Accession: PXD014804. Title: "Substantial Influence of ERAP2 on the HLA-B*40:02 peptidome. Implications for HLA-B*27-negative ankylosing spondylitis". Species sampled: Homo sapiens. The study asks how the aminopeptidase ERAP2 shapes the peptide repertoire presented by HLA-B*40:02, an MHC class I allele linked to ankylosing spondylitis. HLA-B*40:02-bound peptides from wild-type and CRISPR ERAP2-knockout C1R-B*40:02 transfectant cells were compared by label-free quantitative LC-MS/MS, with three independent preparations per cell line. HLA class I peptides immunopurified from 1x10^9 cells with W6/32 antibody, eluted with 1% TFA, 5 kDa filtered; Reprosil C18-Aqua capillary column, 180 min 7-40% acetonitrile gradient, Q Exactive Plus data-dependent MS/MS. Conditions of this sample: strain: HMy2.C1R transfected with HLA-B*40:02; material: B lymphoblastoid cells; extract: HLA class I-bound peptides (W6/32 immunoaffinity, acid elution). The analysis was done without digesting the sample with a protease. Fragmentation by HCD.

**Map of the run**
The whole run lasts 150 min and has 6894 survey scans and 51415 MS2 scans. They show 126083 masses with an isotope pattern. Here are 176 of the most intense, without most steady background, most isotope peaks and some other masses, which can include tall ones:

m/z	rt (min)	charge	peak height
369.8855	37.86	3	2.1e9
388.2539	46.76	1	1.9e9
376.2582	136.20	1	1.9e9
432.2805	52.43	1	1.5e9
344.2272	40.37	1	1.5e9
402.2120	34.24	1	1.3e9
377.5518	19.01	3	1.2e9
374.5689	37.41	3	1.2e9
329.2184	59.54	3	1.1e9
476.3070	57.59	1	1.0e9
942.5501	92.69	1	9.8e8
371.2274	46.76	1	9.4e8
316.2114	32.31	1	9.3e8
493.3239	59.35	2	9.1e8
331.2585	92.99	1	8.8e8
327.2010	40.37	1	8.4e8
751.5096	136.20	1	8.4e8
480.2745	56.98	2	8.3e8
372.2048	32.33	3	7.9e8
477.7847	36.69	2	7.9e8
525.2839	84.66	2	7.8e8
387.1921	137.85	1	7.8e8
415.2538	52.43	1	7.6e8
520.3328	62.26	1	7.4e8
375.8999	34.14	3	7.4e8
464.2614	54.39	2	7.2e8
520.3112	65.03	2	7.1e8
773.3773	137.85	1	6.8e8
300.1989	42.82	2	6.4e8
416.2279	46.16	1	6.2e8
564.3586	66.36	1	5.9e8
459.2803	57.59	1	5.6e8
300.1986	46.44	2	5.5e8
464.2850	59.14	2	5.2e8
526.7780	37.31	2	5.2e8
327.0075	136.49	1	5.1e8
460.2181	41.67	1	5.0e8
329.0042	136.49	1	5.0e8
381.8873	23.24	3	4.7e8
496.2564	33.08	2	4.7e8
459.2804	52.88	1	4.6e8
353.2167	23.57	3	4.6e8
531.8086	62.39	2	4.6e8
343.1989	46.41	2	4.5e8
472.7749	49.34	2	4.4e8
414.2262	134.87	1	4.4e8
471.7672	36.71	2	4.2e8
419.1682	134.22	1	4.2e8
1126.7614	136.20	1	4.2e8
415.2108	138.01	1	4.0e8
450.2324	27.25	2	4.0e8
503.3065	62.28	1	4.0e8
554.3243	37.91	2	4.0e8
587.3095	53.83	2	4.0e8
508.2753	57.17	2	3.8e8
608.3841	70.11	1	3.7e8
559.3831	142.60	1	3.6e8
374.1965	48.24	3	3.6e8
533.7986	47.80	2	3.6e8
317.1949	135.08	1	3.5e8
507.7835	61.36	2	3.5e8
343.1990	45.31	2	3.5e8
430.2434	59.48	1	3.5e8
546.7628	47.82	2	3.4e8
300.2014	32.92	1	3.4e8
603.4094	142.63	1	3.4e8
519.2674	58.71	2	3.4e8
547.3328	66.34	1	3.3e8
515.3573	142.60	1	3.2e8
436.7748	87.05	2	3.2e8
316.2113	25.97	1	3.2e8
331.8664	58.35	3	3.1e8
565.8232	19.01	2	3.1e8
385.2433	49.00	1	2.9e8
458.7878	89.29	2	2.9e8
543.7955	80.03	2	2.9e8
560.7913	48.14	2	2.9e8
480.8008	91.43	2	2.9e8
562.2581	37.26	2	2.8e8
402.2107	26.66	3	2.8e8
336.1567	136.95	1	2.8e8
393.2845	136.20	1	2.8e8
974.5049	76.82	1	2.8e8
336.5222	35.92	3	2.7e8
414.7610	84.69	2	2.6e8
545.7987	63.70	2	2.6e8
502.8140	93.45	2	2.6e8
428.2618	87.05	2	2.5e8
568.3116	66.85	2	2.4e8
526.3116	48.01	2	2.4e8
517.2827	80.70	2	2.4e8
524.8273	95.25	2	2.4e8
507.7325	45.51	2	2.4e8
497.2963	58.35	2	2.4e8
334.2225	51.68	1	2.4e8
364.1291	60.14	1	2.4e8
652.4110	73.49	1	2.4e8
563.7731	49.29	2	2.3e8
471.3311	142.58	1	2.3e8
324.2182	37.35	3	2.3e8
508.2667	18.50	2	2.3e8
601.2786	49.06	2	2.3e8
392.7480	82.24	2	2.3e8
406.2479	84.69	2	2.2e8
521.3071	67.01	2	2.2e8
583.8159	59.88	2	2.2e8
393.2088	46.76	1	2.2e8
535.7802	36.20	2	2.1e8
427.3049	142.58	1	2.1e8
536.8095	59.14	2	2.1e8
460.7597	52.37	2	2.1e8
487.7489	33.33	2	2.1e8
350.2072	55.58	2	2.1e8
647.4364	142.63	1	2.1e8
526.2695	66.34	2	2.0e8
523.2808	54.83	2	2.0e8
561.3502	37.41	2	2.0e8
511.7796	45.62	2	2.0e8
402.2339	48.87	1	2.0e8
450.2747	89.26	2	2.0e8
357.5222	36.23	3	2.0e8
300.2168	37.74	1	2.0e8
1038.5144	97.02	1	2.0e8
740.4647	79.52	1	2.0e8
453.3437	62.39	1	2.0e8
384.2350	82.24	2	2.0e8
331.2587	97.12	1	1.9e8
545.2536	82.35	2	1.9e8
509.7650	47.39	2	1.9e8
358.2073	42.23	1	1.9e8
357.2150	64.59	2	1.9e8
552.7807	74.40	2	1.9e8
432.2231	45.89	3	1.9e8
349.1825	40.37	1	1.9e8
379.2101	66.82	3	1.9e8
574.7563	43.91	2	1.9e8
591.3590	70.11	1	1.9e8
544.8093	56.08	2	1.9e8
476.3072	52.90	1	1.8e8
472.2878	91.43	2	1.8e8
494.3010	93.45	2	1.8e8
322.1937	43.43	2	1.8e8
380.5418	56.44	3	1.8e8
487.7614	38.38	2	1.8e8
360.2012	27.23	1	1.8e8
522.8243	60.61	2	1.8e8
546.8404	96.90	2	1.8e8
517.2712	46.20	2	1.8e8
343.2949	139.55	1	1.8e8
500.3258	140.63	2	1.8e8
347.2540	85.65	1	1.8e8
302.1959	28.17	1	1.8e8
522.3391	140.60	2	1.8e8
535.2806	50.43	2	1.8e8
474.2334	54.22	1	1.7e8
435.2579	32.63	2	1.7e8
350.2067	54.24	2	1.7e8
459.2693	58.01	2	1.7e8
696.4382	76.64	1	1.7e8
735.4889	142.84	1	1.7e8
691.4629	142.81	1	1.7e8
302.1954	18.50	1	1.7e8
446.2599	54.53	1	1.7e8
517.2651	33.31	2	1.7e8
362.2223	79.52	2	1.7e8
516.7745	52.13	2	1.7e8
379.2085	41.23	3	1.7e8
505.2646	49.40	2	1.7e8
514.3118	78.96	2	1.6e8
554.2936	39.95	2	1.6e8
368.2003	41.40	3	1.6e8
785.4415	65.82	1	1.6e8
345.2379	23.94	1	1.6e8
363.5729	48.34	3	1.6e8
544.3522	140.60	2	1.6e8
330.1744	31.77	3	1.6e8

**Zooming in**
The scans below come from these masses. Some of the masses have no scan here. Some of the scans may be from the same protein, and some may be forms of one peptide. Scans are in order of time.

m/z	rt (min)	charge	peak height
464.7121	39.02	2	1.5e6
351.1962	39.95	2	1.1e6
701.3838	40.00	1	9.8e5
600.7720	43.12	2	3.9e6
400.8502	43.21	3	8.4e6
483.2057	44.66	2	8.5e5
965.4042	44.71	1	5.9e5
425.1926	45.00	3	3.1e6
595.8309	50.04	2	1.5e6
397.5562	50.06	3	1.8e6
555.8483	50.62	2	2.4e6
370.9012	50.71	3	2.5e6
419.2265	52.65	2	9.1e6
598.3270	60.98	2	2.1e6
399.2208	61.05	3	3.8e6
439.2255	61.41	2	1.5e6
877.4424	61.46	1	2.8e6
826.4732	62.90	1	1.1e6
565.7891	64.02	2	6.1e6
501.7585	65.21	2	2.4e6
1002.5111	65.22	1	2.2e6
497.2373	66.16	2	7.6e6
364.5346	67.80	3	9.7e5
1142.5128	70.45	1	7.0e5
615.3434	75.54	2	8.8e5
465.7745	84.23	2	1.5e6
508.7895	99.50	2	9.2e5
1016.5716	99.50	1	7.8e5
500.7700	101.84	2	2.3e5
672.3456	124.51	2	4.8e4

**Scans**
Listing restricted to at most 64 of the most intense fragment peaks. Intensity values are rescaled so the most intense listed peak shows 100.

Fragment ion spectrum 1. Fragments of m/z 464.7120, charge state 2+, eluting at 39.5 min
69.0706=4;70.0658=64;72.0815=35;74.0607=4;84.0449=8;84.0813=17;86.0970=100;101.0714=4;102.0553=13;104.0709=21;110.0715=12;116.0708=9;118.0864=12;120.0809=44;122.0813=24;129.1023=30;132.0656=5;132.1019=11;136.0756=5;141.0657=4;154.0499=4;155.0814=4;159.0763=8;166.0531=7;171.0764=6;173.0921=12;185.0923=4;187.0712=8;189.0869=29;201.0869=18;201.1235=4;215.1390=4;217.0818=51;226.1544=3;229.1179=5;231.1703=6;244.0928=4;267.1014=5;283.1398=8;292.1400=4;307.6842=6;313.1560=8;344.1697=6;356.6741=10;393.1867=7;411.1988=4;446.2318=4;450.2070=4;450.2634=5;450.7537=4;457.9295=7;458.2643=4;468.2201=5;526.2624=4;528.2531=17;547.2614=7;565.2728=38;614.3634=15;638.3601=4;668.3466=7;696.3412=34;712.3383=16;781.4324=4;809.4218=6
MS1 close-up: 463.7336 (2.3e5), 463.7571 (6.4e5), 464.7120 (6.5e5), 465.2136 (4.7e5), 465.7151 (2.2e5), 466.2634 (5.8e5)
Shortlist:
1) SEFPGHTGP - 0.99
Protein: Katanin p80 WD40 repeat-containing subunit B1 (KATNB1, Q9BVA0)
Assigned peaks: 70.0658 is P immonium, 74.0607 is T immonium, 84.0449 is E-H2O immonium, 102.0553 is E immonium, 110.0715 is H immonium, 116.0708 is y1, 120.0809 is F immonium, 155.0814 is y2-H2O, 173.0921 is y2, 189.0869 is a2, 217.0818 is b2, 283.1398 is y6++, 292.1400 is PGH internal, 356.6741 is y7++, 393.1867 is y4-H2O, 411.1988 is y4, 450.2070 is y5-H2O, 468.2201 is y5, 547.2614 is y6-H2O, 565.2728 is y6, 712.3383 is y7

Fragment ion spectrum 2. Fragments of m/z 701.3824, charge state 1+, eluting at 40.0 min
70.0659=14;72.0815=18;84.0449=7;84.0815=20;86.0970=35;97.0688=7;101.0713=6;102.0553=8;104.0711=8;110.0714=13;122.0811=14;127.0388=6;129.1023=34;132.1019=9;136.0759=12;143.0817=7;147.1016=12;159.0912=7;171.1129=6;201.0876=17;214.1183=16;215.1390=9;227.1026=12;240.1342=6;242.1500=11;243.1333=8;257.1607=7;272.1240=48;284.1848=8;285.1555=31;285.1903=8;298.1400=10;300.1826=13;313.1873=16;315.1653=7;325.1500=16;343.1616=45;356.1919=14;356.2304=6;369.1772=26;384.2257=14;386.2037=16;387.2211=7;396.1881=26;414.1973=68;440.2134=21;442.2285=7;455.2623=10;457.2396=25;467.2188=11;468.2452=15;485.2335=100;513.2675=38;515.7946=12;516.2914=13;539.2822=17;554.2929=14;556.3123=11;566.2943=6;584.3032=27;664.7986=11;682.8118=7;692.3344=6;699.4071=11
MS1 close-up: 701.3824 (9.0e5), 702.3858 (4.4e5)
Shortlist:
1) AEAAAAVV - 0.85
2) AEAAVAAV - 0.05
Protein: Pre-mRNA-processing factor 40 homolog A (PRPF40A, O75400)
Assigned peaks (best match): 72.0815 is V immonium, 84.0449 is E-H2O immonium, 102.0553 is E immonium, 201.0876 is b2, 214.1183 is AAA internal, 242.1500 is AAV internal, 272.1240 is b3, 285.1555 is AAAA internal, 313.1873 is AAAV internal, 315.1653 is a4, 325.1500 is b4-H2O, 343.1616 is b4, 386.2037 is a5, 396.1881 is b5-H2O, 414.1973 is b5, 457.2396 is a6, 467.2188 is b6-H2O, 485.2335 is b6, 556.3123 is a7, 566.2943 is b7-H2O, 584.3032 is b7

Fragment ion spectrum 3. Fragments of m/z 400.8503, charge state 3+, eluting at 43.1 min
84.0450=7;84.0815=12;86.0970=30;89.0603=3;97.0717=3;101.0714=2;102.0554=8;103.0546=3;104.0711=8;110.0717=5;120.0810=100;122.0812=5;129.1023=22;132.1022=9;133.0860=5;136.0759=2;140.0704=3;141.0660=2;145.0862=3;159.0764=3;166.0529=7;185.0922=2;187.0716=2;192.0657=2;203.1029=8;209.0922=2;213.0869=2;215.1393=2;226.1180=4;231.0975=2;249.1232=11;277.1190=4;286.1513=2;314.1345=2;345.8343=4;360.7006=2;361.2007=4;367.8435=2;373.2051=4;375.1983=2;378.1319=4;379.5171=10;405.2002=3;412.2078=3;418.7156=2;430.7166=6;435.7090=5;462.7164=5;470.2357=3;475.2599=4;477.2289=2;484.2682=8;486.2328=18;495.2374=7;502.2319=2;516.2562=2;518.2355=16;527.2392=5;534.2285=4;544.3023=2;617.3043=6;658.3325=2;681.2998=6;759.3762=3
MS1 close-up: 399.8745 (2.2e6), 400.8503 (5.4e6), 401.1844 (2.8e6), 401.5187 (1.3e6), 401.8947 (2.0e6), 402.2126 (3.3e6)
Shortlist:
1) FEDKFRPDM[Oxidation] - 0.99
Protein: Proteasome subunit beta type-7 (PSMB7, Q99436)
Assigned peaks: 84.0450 is E-H2O immonium, 84.0815 is K-NH3 immonium, 102.0554 is E immonium, 120.0810 is F immonium, 166.0529 is y1, 249.1232 is a2, 277.1190 is b2, 314.1345 is y3-CH4SO, 373.2051 is y6-CH4SO++, 378.1319 is y3, 379.5171 is p-CH4SO+++, 405.2002 is y6++, 412.2078 is b6++, 430.7166 is y7-CH4SO++, 462.7164 is y7++, 470.2357 is y4-CH4SO, 495.2374 is y8-CH4SO++, 502.2319 is b4-H2O, 516.2562 is FRPD internal, 518.2355 is y8-H2O++, 527.2392 is y8++, 534.2285 is y4, 617.3043 is y5-CH4SO, 681.2998 is y5

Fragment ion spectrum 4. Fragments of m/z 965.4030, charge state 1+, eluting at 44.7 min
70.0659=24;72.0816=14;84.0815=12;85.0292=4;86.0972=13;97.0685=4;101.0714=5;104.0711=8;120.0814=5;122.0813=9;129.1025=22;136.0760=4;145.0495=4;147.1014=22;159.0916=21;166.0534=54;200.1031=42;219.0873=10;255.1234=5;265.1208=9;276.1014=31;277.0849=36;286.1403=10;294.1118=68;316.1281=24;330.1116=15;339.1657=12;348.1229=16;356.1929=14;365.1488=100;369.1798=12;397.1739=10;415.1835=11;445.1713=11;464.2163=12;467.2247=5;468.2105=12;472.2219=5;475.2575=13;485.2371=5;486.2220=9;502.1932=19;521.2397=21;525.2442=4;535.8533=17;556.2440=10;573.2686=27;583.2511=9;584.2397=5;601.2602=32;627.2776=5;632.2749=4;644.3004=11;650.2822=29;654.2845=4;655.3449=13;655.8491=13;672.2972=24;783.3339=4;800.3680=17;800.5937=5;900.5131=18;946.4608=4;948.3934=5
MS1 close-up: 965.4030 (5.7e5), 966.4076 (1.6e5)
Shortlist:
1) WEEGVAQM[Oxidation] - 0.99
Protein: Peptidyl-prolyl cis-trans isomerase FKBP1A (FKBP1A, P62942)
Assigned peaks: 72.0816 is V immonium, 101.0714 is Q immonium, 159.0916 is W immonium, 166.0534 is y1, 200.1031 is AQ internal, 276.1014 is y2-H2O, 286.1403 is EGV internal, 294.1118 is y2, 316.1281 is b2, 356.1929 is GVAQ internal, 365.1488 is y3, 415.1835 is EEGV internal, 445.1713 is b3, 464.2163 is y4, 502.1932 is b4, 521.2397 is y5, 573.2686 is a5, 583.2511 is b5-H2O, 601.2602 is b5, 632.2749 is y6-H2O, 644.3004 is a6, 650.2822 is y6, 654.2845 is b6-H2O, 672.2972 is b6, 783.3339 is b7-NH3

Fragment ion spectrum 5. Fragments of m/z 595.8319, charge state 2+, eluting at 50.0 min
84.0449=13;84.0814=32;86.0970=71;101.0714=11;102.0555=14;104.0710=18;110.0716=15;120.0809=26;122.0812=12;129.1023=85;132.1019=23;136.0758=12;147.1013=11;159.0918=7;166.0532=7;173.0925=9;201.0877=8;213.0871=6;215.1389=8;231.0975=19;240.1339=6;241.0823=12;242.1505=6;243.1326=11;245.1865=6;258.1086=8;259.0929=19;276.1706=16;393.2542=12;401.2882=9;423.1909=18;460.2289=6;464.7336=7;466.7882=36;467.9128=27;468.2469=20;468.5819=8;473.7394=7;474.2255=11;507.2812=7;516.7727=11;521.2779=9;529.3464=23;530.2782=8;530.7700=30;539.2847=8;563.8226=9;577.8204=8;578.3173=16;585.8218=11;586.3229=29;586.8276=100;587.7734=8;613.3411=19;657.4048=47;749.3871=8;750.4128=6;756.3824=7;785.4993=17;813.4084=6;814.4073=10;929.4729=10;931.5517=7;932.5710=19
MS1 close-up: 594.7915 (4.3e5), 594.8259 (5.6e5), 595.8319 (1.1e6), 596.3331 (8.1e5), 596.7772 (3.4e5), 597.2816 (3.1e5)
Shortlist:
1) EEFKQQRLL - 0.99
Protein: Spatacsin (SPG11, Q96JI7)
Assigned peaks: 84.0449 is E-H2O immonium, 84.0814 is K-NH3 immonium, 86.0970 is L/I immonium, 101.0714 is Q immonium, 102.0555 is a1, 120.0809 is F immonium, 132.1019 is y1, 231.0975 is a2, 241.0823 is b2-H2O, 245.1865 is y2, 259.0929 is b2, 276.1706 is FK internal, 393.2542 is y6++, 401.2882 is y3, 464.7336 is b7-H2O++, 466.7882 is y7++, 473.7394 is b7++, 521.2779 is b8-H2O++, 529.3464 is y4, 530.2782 is b8++, 586.8276 is p-H2O++, 657.4048 is y5, 785.4993 is y6, 932.5710 is y7

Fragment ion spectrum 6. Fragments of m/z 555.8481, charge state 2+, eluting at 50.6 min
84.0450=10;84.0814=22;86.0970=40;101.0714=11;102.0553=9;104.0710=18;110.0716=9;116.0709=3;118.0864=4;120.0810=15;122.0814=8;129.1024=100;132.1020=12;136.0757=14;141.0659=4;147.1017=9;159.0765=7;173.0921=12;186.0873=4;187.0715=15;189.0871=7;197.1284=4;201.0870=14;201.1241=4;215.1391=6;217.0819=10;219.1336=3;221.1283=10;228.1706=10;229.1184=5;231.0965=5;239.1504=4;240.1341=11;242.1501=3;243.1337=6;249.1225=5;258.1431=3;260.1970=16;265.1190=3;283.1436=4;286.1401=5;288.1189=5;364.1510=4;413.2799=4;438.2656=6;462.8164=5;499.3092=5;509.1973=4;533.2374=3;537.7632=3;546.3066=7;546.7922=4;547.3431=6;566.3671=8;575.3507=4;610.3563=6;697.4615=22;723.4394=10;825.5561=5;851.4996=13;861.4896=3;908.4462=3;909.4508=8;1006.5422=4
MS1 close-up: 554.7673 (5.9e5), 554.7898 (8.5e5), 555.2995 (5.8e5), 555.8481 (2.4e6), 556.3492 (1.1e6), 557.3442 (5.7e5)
Shortlist:
1) GEVKPVLQKL - 0.99
Protein: Serine/threonine-protein phosphatase 2A 65 kDa regulatory subunit A beta isoform (PPP2R1B, P30154)
Assigned peaks: 84.0450 is E-H2O immonium, 84.0814 is K-NH3 immonium, 86.0970 is L/I immonium, 101.0714 is Q immonium, 102.0553 is E immonium, 132.1020 is y1, 159.0765 is a2, 187.0715 is b2, 258.1431 is a3, 260.1970 is y2, 286.1401 is b3, 413.2799 is y7++, 462.8164 is y8++, 566.3671 is PVLQK internal, 610.3563 is b6, 697.4615 is y6, 723.4394 is b7, 825.5561 is y7, 851.4996 is b8

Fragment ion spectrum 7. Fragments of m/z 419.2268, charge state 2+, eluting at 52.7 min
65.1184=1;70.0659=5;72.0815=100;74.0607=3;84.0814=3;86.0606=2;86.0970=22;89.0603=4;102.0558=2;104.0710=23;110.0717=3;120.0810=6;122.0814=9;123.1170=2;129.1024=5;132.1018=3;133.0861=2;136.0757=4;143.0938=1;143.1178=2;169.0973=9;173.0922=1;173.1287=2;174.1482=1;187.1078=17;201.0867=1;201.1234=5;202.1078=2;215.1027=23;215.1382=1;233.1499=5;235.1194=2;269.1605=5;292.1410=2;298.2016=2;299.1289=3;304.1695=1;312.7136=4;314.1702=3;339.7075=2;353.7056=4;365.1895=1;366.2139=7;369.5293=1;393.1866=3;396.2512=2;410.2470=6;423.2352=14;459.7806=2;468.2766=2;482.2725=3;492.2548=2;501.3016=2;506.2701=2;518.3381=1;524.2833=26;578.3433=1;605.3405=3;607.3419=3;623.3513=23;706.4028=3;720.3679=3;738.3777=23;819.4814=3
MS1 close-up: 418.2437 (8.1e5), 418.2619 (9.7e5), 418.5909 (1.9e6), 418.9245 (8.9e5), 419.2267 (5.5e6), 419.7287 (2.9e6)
Shortlist:
1) VDVTGPHL - 0.99
Protein: Proteasome subunit beta type-7 (PSMB7, Q99436)
Assigned peaks: 70.0659 is P immonium, 72.0815 is V immonium, 74.0607 is T immonium, 86.0970 is L/I immonium, 110.0717 is H immonium, 132.1018 is y1, 173.1287 is VT-CO internal, 187.1078 is a2, 201.1234 is VT internal, 215.1027 is b2, 235.1194 is PH internal, 269.1605 is y2, 292.1410 is GPH internal, 314.1702 is b3, 366.2139 is y3, 393.1866 is TGPH internal, 423.2352 is y4, 506.2701 is y5-H2O, 524.2833 is y5, 605.3405 is y6-H2O, 623.3513 is y6, 720.3679 is y7-H2O, 738.3777 is y7

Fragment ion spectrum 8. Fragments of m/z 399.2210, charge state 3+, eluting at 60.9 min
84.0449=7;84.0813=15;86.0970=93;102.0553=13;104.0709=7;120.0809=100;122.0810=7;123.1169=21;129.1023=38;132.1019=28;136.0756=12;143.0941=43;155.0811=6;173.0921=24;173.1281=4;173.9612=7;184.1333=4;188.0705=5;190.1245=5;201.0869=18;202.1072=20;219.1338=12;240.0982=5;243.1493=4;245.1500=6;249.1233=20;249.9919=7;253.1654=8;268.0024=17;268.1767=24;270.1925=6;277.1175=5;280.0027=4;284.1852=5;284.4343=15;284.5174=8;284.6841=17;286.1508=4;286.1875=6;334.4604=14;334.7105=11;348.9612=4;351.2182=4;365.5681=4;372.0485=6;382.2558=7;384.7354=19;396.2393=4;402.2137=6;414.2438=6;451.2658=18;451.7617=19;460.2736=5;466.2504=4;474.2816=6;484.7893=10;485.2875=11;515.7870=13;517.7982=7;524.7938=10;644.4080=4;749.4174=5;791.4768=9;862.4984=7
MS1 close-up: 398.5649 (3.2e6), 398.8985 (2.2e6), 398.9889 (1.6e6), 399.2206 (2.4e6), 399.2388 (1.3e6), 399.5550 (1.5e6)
Shortlist:
1) FEQFLREKV - 0.98
Protein: Ribosomal protein eL22-like (RPL22L1, Q6P5R6)
Assigned peaks: 84.0449 is E-H2O immonium, 84.0813 is K-NH3 immonium, 86.0970 is L/I immonium, 102.0553 is E immonium, 120.0809 is F immonium, 249.1233 is a2, 277.1175 is b2, 396.2393 is y6++, 402.2137 is b6-H2O++, 414.2438 is REK internal, 451.2658 is y7-H2O++, 451.7617 is y7-NH3++, 460.2736 is y7++, 515.7870 is y8-H2O++, 524.7938 is y8++, 644.4080 is y5, 791.4768 is y6

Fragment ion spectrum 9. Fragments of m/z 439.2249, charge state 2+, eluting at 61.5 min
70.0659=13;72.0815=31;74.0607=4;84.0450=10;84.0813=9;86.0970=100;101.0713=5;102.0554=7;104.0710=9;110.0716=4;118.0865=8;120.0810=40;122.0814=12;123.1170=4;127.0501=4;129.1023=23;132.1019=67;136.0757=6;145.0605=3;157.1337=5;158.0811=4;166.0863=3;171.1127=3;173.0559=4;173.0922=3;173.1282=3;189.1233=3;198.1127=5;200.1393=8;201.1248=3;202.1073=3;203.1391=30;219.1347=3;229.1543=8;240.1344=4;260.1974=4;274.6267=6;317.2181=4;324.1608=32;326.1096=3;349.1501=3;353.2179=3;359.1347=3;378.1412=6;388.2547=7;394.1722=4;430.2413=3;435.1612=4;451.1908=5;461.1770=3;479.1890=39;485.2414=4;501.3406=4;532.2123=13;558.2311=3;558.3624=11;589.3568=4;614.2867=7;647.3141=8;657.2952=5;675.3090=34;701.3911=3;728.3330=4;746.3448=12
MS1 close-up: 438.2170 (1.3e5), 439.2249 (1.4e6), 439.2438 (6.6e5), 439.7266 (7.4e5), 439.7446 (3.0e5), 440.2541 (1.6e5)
Shortlist:
1) [Gln->pyro-Glu]-QEHTPVAL - 0.95
Protein: Serine/threonine-protein phosphatase 2A 65 kDa regulatory subunit A beta isoform (PPP2R1B, P30154)
Assigned peaks: 70.0659 is P immonium, 72.0815 is V immonium, 74.0607 is T immonium, 84.0450 is a1, 86.0970 is L/I immonium, 101.0713 is Q immonium, 102.0554 is E immonium, 110.0716 is H immonium, 132.1019 is y1, 171.1127 is VA internal, 203.1391 is y2, 378.1412 is b3, 451.1908 is a4, 461.1770 is b4-H2O, 479.1890 is b4, 558.2311 is b5-H2O, 647.3141 is a6, 657.2952 is b6-H2O, 675.3090 is b6, 728.3330 is b7-H2O, 746.3448 is b7

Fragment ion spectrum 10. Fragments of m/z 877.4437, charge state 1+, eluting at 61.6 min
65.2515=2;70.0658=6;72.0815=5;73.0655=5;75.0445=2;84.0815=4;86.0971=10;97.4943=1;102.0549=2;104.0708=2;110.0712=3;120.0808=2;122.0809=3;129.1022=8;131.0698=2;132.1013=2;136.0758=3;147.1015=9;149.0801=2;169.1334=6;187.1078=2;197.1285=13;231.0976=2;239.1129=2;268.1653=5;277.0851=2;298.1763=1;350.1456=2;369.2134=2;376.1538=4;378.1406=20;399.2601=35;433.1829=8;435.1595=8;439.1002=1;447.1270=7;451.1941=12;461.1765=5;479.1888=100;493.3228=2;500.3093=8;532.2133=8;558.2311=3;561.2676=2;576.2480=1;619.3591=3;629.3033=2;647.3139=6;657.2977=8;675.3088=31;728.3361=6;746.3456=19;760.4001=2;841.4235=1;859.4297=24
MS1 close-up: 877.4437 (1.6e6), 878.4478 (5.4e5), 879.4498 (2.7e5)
Same neutral mass as scan 9, at another charge and at about the same time. The peaks in common include scan 9's b3, b4, b6, b7 and y1.
Shortlist:
1) [Gln->pyro-Glu]-QEHTPVAL - 0.99
Protein: Serine/threonine-protein phosphatase 2A 65 kDa regulatory subunit A beta isoform (PPP2R1B, P30154)
Assigned peaks: 70.0658 is P immonium, 72.0815 is V immonium, 86.0971 is L/I immonium, 102.0549 is E immonium, 110.0712 is H immonium, 132.1013 is y1, 169.1334 is PV-CO internal, 197.1285 is PV internal, 239.1129 is HT internal, 268.1653 is PVA internal, 298.1763 is TPV internal, 350.1456 is a3, 369.2134 is TPVA internal, 378.1406 is b3, 399.2601 is y4, 451.1941 is a4, 461.1765 is b4-H2O, 479.1888 is b4, 500.3093 is y5, 558.2311 is b5-H2O, 619.3591 is y6-H2O, 647.3139 is a6, 657.2977 is b6-H2O, 675.3088 is b6, 728.3361 is b7-H2O, 746.3456 is b7, 859.4297 is p-H2O

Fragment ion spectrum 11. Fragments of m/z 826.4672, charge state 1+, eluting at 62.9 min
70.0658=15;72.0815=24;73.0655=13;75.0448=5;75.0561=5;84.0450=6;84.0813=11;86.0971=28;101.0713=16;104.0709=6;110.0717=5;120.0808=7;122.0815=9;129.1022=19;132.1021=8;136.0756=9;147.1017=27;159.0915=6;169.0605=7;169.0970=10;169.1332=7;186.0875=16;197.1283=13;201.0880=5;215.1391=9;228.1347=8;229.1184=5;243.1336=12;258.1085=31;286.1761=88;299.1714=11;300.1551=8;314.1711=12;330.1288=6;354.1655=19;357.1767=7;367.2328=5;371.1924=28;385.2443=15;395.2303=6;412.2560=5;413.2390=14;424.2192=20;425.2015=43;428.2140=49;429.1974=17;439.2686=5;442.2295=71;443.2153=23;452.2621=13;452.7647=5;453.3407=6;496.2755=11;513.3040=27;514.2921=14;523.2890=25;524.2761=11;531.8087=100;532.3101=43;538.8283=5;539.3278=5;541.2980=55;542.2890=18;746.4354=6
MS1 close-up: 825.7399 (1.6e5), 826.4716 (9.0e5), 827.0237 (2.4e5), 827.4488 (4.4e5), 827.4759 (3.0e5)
Shortlist:
1) QEIAVPVA - 0.90
Protein: Nucleoplasmin-3 (NPM3, O75607)
Assigned peaks: 70.0658 is P immonium, 72.0815 is V immonium, 84.0450 is E-H2O immonium, 86.0971 is L/I immonium, 101.0713 is a1, 169.1332 is VP-CO internal, 197.1283 is VP internal, 215.1391 is EI-CO internal, 243.1336 is EI internal, 258.1085 is b2, 286.1761 is y3, 314.1711 is EIA internal, 367.2328 is y4-H2O, 371.1924 is b3, 385.2443 is y4, 413.2390 is EIAV internal, 424.2192 is b4-H2O, 425.2015 is b4-NH3, 442.2295 is b4, 513.3040 is a5, 523.2890 is b5-H2O, 524.2761 is b5-NH3, 541.2980 is b5

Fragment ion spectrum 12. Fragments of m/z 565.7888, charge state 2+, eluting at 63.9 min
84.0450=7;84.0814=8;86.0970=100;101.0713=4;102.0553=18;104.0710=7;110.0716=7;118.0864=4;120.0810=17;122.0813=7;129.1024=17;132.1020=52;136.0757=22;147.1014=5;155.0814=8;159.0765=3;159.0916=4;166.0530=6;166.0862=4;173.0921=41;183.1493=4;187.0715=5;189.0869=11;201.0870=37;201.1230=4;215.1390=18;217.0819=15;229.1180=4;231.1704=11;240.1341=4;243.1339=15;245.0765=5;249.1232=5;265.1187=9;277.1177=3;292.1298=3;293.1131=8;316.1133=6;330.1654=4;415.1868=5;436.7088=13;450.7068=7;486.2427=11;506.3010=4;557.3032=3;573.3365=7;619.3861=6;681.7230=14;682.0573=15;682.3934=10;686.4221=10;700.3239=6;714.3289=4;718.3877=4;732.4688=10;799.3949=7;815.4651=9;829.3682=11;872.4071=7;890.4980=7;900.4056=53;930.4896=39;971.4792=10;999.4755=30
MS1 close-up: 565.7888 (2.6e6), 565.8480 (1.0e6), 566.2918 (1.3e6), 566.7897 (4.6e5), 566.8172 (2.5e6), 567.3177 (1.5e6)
Shortlist:
1) AEDELRDAVL - 0.99
Protein: ADP-ribosylation factor 1 (ARF1, P84077) (or a close relative)
Assigned peaks: 84.0450 is E-H2O immonium, 86.0970 is L/I immonium, 102.0553 is E immonium, 132.1020 is y1, 159.0765 is DA-CO internal, 173.0921 is a2, 187.0715 is DA internal, 201.0870 is b2, 215.1390 is EL-CO internal, 217.0819 is ED-CO internal, 231.1704 is y2, 243.1339 is EL internal, 245.0765 is ED internal, 316.1133 is b3, 415.1868 is b7++, 450.7068 is b8++, 573.3365 is y5, 686.4221 is y6, 815.4651 is y7, 829.3682 is b7, 872.4071 is a8, 900.4056 is b8, 930.4896 is y8, 971.4792 is a9, 999.4755 is b9

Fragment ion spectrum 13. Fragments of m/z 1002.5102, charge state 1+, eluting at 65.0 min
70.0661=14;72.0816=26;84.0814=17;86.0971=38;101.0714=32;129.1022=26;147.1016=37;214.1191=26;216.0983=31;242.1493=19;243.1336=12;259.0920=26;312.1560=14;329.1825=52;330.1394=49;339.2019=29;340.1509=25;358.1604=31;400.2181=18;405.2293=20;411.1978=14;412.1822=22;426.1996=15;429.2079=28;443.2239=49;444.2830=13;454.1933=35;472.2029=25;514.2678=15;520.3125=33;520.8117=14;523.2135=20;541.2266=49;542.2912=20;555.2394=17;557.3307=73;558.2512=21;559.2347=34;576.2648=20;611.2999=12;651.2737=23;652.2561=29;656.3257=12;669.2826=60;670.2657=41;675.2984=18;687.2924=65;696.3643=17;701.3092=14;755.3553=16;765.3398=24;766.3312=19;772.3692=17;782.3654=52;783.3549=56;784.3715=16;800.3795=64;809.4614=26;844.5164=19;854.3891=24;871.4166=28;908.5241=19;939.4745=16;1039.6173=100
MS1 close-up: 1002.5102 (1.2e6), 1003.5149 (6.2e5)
Shortlist:
1) EEVNSQIAL - 0.99
Protein: U11/U12 small nuclear ribonucleoprotein 25 kDa protein (SNRNP25, Q9BV90)
Assigned peaks: 72.0816 is V immonium, 86.0971 is L/I immonium, 101.0714 is Q immonium, 259.0920 is b2, 329.1825 is SQI internal, 330.1394 is NSQ internal, 358.1604 is b3, 400.2181 is SQIA internal, 429.2079 is VNSQ internal, 443.2239 is NSQI internal, 444.2830 is y4, 454.1933 is b4-H2O, 472.2029 is b4, 541.2266 is b5-H2O, 559.2347 is b5, 669.2826 is b6-H2O, 670.2657 is b6-NH3, 687.2924 is b6, 782.3654 is b7-H2O, 783.3549 is b7-NH3, 800.3795 is b7, 854.3891 is b8-NH3, 871.4166 is b8

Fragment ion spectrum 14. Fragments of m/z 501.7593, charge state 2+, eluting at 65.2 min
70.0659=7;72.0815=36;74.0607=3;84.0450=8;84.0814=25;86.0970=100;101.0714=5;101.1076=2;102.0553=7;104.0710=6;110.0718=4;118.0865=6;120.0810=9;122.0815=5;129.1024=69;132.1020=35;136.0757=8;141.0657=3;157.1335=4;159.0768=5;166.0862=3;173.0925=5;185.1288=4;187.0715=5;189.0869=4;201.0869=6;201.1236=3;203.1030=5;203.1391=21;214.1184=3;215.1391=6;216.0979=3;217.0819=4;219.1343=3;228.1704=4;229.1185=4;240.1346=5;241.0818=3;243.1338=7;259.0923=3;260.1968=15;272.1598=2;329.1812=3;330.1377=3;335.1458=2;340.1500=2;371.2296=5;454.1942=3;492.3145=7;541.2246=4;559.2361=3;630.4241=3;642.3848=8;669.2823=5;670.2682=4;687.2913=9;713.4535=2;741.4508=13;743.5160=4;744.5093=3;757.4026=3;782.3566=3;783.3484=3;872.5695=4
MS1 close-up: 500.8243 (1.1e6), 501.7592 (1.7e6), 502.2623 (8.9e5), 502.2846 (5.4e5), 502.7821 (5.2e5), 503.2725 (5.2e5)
The same neutral mass as scan 13, at another charge and at about the same time. Recurring here: that scan's b2, b5 and b6.
Shortlist:
1) EEVNSQIAL - 0.99
Protein: U11/U12 small nuclear ribonucleoprotein 25 kDa protein (SNRNP25, Q9BV90)
Assigned peaks: 72.0815 is V immonium, 84.0450 is E-H2O immonium, 86.0970 is L/I immonium, 101.0714 is Q immonium, 102.0553 is a1, 132.1020 is y1, 185.1288 is y2-H2O, 201.1236 is EV-CO internal, 203.1391 is y2, 214.1184 is VN internal, 216.0979 is SQ internal, 229.1185 is EV internal, 241.0818 is b2-H2O, 259.0923 is b2, 329.1812 is SQI internal, 340.1500 is b3-H2O, 454.1942 is b4-H2O, 541.2246 is b5-H2O, 559.2361 is b5, 669.2823 is b6-H2O, 670.2682 is b6-NH3, 687.2913 is b6, 783.3484 is b7-NH3

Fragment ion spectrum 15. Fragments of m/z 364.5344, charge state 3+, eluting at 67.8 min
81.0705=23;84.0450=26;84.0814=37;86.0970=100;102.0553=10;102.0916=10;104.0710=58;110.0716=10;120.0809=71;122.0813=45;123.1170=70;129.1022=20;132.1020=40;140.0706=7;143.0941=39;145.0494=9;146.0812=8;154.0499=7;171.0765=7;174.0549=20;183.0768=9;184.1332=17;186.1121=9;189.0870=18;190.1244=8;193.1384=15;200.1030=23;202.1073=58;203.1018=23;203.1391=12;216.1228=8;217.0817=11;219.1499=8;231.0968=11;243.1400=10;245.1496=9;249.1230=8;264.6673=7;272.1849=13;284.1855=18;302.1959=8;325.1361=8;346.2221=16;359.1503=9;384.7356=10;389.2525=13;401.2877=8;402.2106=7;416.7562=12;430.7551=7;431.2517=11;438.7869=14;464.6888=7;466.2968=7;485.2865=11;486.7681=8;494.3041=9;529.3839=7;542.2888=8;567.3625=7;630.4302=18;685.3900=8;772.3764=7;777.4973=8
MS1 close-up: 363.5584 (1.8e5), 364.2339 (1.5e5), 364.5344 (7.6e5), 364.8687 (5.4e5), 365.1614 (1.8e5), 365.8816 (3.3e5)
Shortlist:
1) TEFFKHVAL - 0.98
Protein: Protein DOP1A (DOP1A, Q5JWR5)
Assigned peaks: 84.0450 is E-H2O immonium, 84.0814 is K-NH3 immonium, 86.0970 is L/I immonium, 102.0553 is E immonium, 110.0716 is H immonium, 120.0809 is F immonium, 132.1020 is y1, 203.1018 is a2, 203.1391 is y2, 231.0968 is b2, 284.1855 is y5++, 431.2517 is y7++, 486.7681 is y8-H2O++, 567.3625 is y5, 772.3764 is b6-H2O
Likely co-fragmented peptide: SEVFTKIRL [z=3] - 217.0817 is b2, 401.2877 is y3, 529.3839 is y4, 630.4302 is y5, 777.4973 is y6

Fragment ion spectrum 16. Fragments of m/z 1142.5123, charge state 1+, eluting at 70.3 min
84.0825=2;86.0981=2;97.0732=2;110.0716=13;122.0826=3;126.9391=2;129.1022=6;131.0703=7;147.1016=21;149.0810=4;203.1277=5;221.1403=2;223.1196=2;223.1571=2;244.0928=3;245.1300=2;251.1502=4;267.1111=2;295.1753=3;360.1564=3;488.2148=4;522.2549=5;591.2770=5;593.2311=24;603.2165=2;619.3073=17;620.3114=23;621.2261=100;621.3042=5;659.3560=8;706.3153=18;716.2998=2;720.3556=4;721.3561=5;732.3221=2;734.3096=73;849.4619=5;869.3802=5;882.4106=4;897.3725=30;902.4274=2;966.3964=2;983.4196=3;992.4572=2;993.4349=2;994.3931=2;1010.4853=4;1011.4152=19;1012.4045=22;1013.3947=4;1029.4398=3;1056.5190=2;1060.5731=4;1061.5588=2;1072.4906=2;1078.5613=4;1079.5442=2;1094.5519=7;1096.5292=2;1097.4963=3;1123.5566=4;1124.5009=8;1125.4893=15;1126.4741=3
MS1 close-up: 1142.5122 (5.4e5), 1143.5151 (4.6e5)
Shortlist:
1) [Gln->pyro-Glu]-QENEHIYNL - 0.99
Protein: PAT complex subunit CCDC47 (CCDC47, Q96A33)
Assigned peaks: 86.0981 is L/I immonium, 110.0716 is H immonium, 223.1571 is HI-CO internal, 244.0928 is EN internal, 251.1502 is HI internal, 267.1111 is EH internal, 593.2311 is a5, 603.2165 is b5-H2O, 621.2261 is b5, 659.3560 is y5, 706.3153 is a6, 716.2998 is b6-H2O, 734.3096 is b6, 869.3802 is a7, 897.3725 is b7, 902.4274 is y7, 983.4196 is a8, 994.3931 is b8-NH3, 1011.4152 is b8, 1124.5009 is p-H2O, 1125.4893 is p-NH3

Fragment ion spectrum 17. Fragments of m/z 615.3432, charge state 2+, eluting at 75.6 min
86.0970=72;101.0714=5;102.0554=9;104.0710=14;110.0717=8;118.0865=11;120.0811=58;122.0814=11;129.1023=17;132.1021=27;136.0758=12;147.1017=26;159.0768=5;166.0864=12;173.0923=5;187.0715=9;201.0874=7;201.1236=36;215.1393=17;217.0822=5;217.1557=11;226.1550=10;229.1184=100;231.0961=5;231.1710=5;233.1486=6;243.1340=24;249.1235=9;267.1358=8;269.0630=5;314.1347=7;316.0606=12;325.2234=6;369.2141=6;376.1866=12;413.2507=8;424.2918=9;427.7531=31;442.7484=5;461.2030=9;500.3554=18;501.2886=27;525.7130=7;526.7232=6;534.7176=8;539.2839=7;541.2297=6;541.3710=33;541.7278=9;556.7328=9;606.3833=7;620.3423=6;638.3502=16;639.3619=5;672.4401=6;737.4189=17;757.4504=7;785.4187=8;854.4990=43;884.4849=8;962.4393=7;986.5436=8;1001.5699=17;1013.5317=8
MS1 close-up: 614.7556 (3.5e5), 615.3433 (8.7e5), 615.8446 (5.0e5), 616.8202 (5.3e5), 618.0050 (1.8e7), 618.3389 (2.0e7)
Shortlist:
1) VEFPTDPKVVV - 0.99
Protein: Beta/gamma crystallin domain-containing protein 1 (CRYBG1, Q9Y4K1)
Assigned peaks: 102.0554 is E immonium, 118.0865 is y1, 120.0811 is F immonium, 201.1236 is a2, 217.0822 is TD internal, 217.1557 is y2, 226.1550 is PK internal, 229.1184 is b2, 314.1347 is PTD internal, 325.2234 is PKV internal, 376.1866 is b3, 424.2918 is PKVV internal, 427.7531 is y8++, 461.2030 is FPTD internal, 501.2886 is y9++, 539.2839 is PTDPK internal, 541.3710 is y5, 638.3502 is PTDPKV internal, 757.4504 is y7, 854.4990 is y8, 1001.5699 is y9, 1013.5317 is b9

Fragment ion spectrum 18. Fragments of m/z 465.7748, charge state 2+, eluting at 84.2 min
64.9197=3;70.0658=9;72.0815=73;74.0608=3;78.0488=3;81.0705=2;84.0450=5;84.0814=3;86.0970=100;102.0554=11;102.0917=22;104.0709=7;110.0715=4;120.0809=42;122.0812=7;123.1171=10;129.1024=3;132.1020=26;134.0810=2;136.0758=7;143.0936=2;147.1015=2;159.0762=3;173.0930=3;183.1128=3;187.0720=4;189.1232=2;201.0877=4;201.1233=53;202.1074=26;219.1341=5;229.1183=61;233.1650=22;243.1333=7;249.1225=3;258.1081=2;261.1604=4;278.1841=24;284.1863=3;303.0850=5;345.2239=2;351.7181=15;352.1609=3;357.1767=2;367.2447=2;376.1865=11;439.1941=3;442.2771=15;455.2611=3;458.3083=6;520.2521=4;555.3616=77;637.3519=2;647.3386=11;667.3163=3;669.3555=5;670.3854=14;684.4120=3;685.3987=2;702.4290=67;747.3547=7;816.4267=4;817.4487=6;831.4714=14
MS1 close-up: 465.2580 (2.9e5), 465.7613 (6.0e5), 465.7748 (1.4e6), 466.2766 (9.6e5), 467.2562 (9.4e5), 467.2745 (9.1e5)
Shortlist:
1) VEFPLRGL - 0.60
2) VEFPIRGL - 0.40
Protein: Ubiquitin carboxyl-terminal hydrolase 3 (USP3, Q9Y6I4) (or a close relative)
Assigned peaks (best match): 70.0658 is P immonium, 72.0815 is V immonium, 84.0450 is E-H2O immonium, 86.0970 is L/I immonium, 102.0554 is E immonium, 120.0809 is F immonium, 132.1020 is y1, 189.1232 is y2, 201.1233 is a2, 229.1183 is b2, 278.1841 is y5++, 345.2239 is y3, 351.7181 is y6++, 367.2447 is PLR internal, 376.1865 is b3, 458.3083 is y4, 555.3616 is y5, 685.3987 is y6-NH3, 702.4290 is y6, 831.4714 is y7

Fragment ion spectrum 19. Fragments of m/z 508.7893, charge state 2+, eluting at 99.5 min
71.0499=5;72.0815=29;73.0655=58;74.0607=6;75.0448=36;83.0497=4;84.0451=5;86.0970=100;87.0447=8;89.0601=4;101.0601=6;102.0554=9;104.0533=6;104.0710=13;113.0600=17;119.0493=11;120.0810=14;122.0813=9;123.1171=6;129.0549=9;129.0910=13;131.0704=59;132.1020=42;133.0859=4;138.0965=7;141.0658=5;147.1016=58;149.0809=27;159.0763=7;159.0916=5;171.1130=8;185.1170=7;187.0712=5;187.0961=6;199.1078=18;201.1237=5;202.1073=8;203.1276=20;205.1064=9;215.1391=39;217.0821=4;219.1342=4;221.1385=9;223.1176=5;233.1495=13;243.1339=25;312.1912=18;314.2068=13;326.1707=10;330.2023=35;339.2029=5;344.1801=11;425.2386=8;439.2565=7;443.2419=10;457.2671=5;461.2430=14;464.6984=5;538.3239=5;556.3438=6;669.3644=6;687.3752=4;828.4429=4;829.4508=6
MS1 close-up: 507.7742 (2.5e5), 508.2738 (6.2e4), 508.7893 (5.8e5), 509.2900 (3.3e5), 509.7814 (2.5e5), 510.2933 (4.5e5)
Shortlist:
1) LETLVMPTL - 0.99
Protein: Serine/threonine-protein phosphatase 2A 65 kDa regulatory subunit A beta isoform (PPP2R1B, P30154)
Assigned peaks: 72.0815 is V immonium, 74.0607 is T immonium, 84.0451 is E-H2O immonium, 86.0970 is L/I immonium, 102.0554 is E immonium, 104.0533 is M immonium, 132.1020 is y1, 171.1130 is PT-CO internal, 199.1078 is PT internal, 215.1391 is a2, 233.1495 is y2, 243.1339 is b2, 312.1912 is y3-H2O, 314.2068 is TLV internal, 326.1707 is b3-H2O, 330.2023 is y3, 344.1801 is b3, 439.2565 is b4-H2O, 457.2671 is b4, 461.2430 is y4, 538.3239 is b5-H2O, 669.3644 is b6-H2O, 687.3752 is b6

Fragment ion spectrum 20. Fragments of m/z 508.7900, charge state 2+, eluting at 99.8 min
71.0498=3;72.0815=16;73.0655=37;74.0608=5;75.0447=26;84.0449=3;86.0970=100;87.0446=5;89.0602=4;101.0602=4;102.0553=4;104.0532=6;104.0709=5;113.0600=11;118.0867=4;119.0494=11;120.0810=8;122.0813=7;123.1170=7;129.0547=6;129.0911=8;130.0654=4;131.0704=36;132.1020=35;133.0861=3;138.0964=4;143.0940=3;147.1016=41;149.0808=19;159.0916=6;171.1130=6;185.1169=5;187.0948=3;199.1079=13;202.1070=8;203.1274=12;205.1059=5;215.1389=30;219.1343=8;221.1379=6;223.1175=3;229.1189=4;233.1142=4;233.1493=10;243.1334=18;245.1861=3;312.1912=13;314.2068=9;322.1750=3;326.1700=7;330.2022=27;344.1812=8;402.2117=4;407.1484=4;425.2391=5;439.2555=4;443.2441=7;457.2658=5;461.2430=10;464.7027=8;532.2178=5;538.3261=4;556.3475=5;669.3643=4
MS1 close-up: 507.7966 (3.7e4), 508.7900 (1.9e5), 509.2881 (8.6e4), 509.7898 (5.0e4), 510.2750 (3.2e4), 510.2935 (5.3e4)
The same precursor as scan 19 and at about the same time. Recurring here: that scan's b2, b3, b4, y1, y2, y3 and y4.
Shortlist:
1) LETLVMPTL - 0.99
Protein: Serine/threonine-protein phosphatase 2A 65 kDa regulatory subunit A beta isoform (PPP2R1B, P30154)
Assigned peaks: 72.0815 is V immonium, 74.0608 is T immonium, 84.0449 is E-H2O immonium, 86.0970 is L/I immonium, 102.0553 is E immonium, 104.0532 is M immonium, 132.1020 is y1, 171.1130 is PT-CO internal, 199.1079 is PT internal, 215.1389 is a2, 233.1493 is y2, 243.1334 is b2, 312.1912 is y3-H2O, 314.2068 is TLV internal, 326.1700 is b3-H2O, 330.2022 is y3, 344.1812 is b3, 439.2555 is b4-H2O, 457.2658 is b4, 461.2430 is y4, 538.3261 is b5-H2O, 669.3643 is b6-H2O

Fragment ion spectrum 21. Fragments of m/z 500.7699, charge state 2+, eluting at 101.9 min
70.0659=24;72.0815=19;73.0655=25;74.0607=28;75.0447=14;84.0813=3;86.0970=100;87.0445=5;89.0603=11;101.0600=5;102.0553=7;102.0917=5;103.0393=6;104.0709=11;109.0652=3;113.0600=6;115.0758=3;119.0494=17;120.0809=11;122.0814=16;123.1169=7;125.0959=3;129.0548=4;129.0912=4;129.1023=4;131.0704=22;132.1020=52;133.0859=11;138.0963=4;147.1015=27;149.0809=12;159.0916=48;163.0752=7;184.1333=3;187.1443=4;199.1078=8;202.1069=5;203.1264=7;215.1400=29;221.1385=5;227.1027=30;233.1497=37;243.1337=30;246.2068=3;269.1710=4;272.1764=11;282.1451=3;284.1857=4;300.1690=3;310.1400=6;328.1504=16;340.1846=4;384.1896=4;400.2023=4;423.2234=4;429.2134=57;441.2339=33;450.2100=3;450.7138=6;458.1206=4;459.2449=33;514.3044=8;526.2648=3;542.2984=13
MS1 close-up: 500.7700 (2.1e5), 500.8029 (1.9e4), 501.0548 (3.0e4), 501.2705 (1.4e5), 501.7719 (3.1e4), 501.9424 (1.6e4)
Shortlist:
1) LEWIPETL - 0.99
Protein: Amyloid protein-binding protein 2 (APPBP2, Q92624)
Assigned peaks: 70.0659 is P immonium, 74.0607 is T immonium, 86.0970 is L/I immonium, 102.0553 is E immonium, 132.1020 is y1, 159.0916 is W immonium, 199.1078 is PE-CO internal, 215.1400 is a2, 227.1027 is PE internal, 233.1497 is y2, 243.1337 is b2, 272.1764 is WI-CO internal, 300.1690 is WI internal, 310.1400 is PET-H2O internal, 328.1504 is PET internal, 340.1846 is IPE internal, 429.2134 is b3, 441.2339 is y4-H2O, 459.2449 is y4, 514.3044 is a4, 526.2648 is EWIP internal, 542.2984 is b4

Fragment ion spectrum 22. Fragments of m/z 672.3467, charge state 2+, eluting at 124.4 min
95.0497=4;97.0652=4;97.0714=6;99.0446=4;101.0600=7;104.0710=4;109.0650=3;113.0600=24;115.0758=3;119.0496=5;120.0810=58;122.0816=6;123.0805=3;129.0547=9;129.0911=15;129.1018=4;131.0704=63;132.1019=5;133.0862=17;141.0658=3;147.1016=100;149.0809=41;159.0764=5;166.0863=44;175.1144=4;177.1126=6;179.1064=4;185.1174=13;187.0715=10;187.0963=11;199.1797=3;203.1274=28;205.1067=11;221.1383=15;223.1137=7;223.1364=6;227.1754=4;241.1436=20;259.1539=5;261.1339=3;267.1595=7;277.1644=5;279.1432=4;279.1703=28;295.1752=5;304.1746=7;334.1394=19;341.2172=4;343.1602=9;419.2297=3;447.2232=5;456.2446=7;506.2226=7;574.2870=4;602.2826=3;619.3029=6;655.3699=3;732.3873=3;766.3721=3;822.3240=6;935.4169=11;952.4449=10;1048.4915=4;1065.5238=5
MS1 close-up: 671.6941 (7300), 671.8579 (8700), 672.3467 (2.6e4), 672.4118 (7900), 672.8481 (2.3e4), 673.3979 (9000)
Shortlist:
1) GEFLYDNLIIF - 0.99
Protein: Dolichyl-diphosphooligosaccharide--protein glycosyltransferase 48 kDa subunit (DDOST, P39656)
Assigned peaks: 120.0810 is F immonium, 159.0764 is a2, 166.0863 is y1, 187.0715 is b2, 279.1703 is y2, 334.1394 is b3, 341.2172 is NLI internal, 343.1602 is DNL internal, 419.2297 is a4, 447.2232 is b4, 456.2446 is DNLI internal, 506.2226 is LYDN internal, 822.3240 is b7-NH3, 935.4169 is b8-NH3, 952.4449 is b8, 1048.4915 is b9-NH3, 1065.5238 is b9

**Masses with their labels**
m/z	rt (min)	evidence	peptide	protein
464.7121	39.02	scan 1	SEFPGHTGP	KATNB1
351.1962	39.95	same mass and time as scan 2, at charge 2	AEAAAAVV	PRPF40A
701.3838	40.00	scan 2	AEAAAAVV	PRPF40A
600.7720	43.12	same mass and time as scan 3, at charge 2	FEDKFRPDM[Oxidation]	PSMB7
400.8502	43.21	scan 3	FEDKFRPDM[Oxidation]	PSMB7
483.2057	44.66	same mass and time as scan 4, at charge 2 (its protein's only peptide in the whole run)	WEEGVAQM[Oxidation]	FKBP1A (rests on one peptide)
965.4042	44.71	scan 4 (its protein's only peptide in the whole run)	WEEGVAQM[Oxidation]	FKBP1A (rests on one peptide)
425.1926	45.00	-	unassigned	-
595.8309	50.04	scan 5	EEFKQQRLL	SPG11
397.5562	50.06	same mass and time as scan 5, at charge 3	EEFKQQRLL	SPG11
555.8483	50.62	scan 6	GEVKPVLQKL	PPP2R1B
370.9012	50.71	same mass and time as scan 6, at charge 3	GEVKPVLQKL	PPP2R1B
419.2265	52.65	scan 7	VDVTGPHL	PSMB7
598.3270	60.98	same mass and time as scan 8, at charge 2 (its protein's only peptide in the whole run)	FEQFLREKV	RPL22L1 (rests on one peptide)
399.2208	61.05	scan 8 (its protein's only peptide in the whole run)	FEQFLREKV	RPL22L1 (rests on one peptide)
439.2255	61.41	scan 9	[Gln->pyro-Glu]-QEHTPVAL	PPP2R1B
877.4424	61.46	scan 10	[Gln->pyro-Glu]-QEHTPVAL	PPP2R1B
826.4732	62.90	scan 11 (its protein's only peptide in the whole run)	QEIAVPVA	NPM3 (rests on one peptide)
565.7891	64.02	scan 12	AEDELRDAVL	ARF1 (or a close relative)
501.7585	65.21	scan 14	EEVNSQIAL	SNRNP25
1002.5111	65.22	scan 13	EEVNSQIAL	SNRNP25
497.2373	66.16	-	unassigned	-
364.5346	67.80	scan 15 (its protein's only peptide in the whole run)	TEFFKHVAL	DOP1A (rests on one peptide)
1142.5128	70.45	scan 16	[Gln->pyro-Glu]-QENEHIYNL	CCDC47
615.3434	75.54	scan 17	VEFPTDPKVVV	CRYBG1
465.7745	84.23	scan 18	VEFPLRGL (I or L uncertain)	USP3 (or a close relative)
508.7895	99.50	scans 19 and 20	LETLVMPTL	PPP2R1B
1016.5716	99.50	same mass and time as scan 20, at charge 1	LETLVMPTL	PPP2R1B
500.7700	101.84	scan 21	LEWIPETL	APPBP2
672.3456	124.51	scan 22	GEFLYDNLIIF	DDOST

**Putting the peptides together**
- Scans 3 and 7: 2 peptides of Proteasome subunit beta type-7 (PSMB7, Q99436). These scans cover residues 146-153 and 181-189 of its 277 residues.
- Scans 6, 9, 10, 19 and 20: 3 peptides of Serine/threonine-protein phosphatase 2A 65 kDa regulatory subunit A beta isoform (PPP2R1B, P30154). These scans cover residues 129-136, 252-260 and 570-579 of its 601 residues.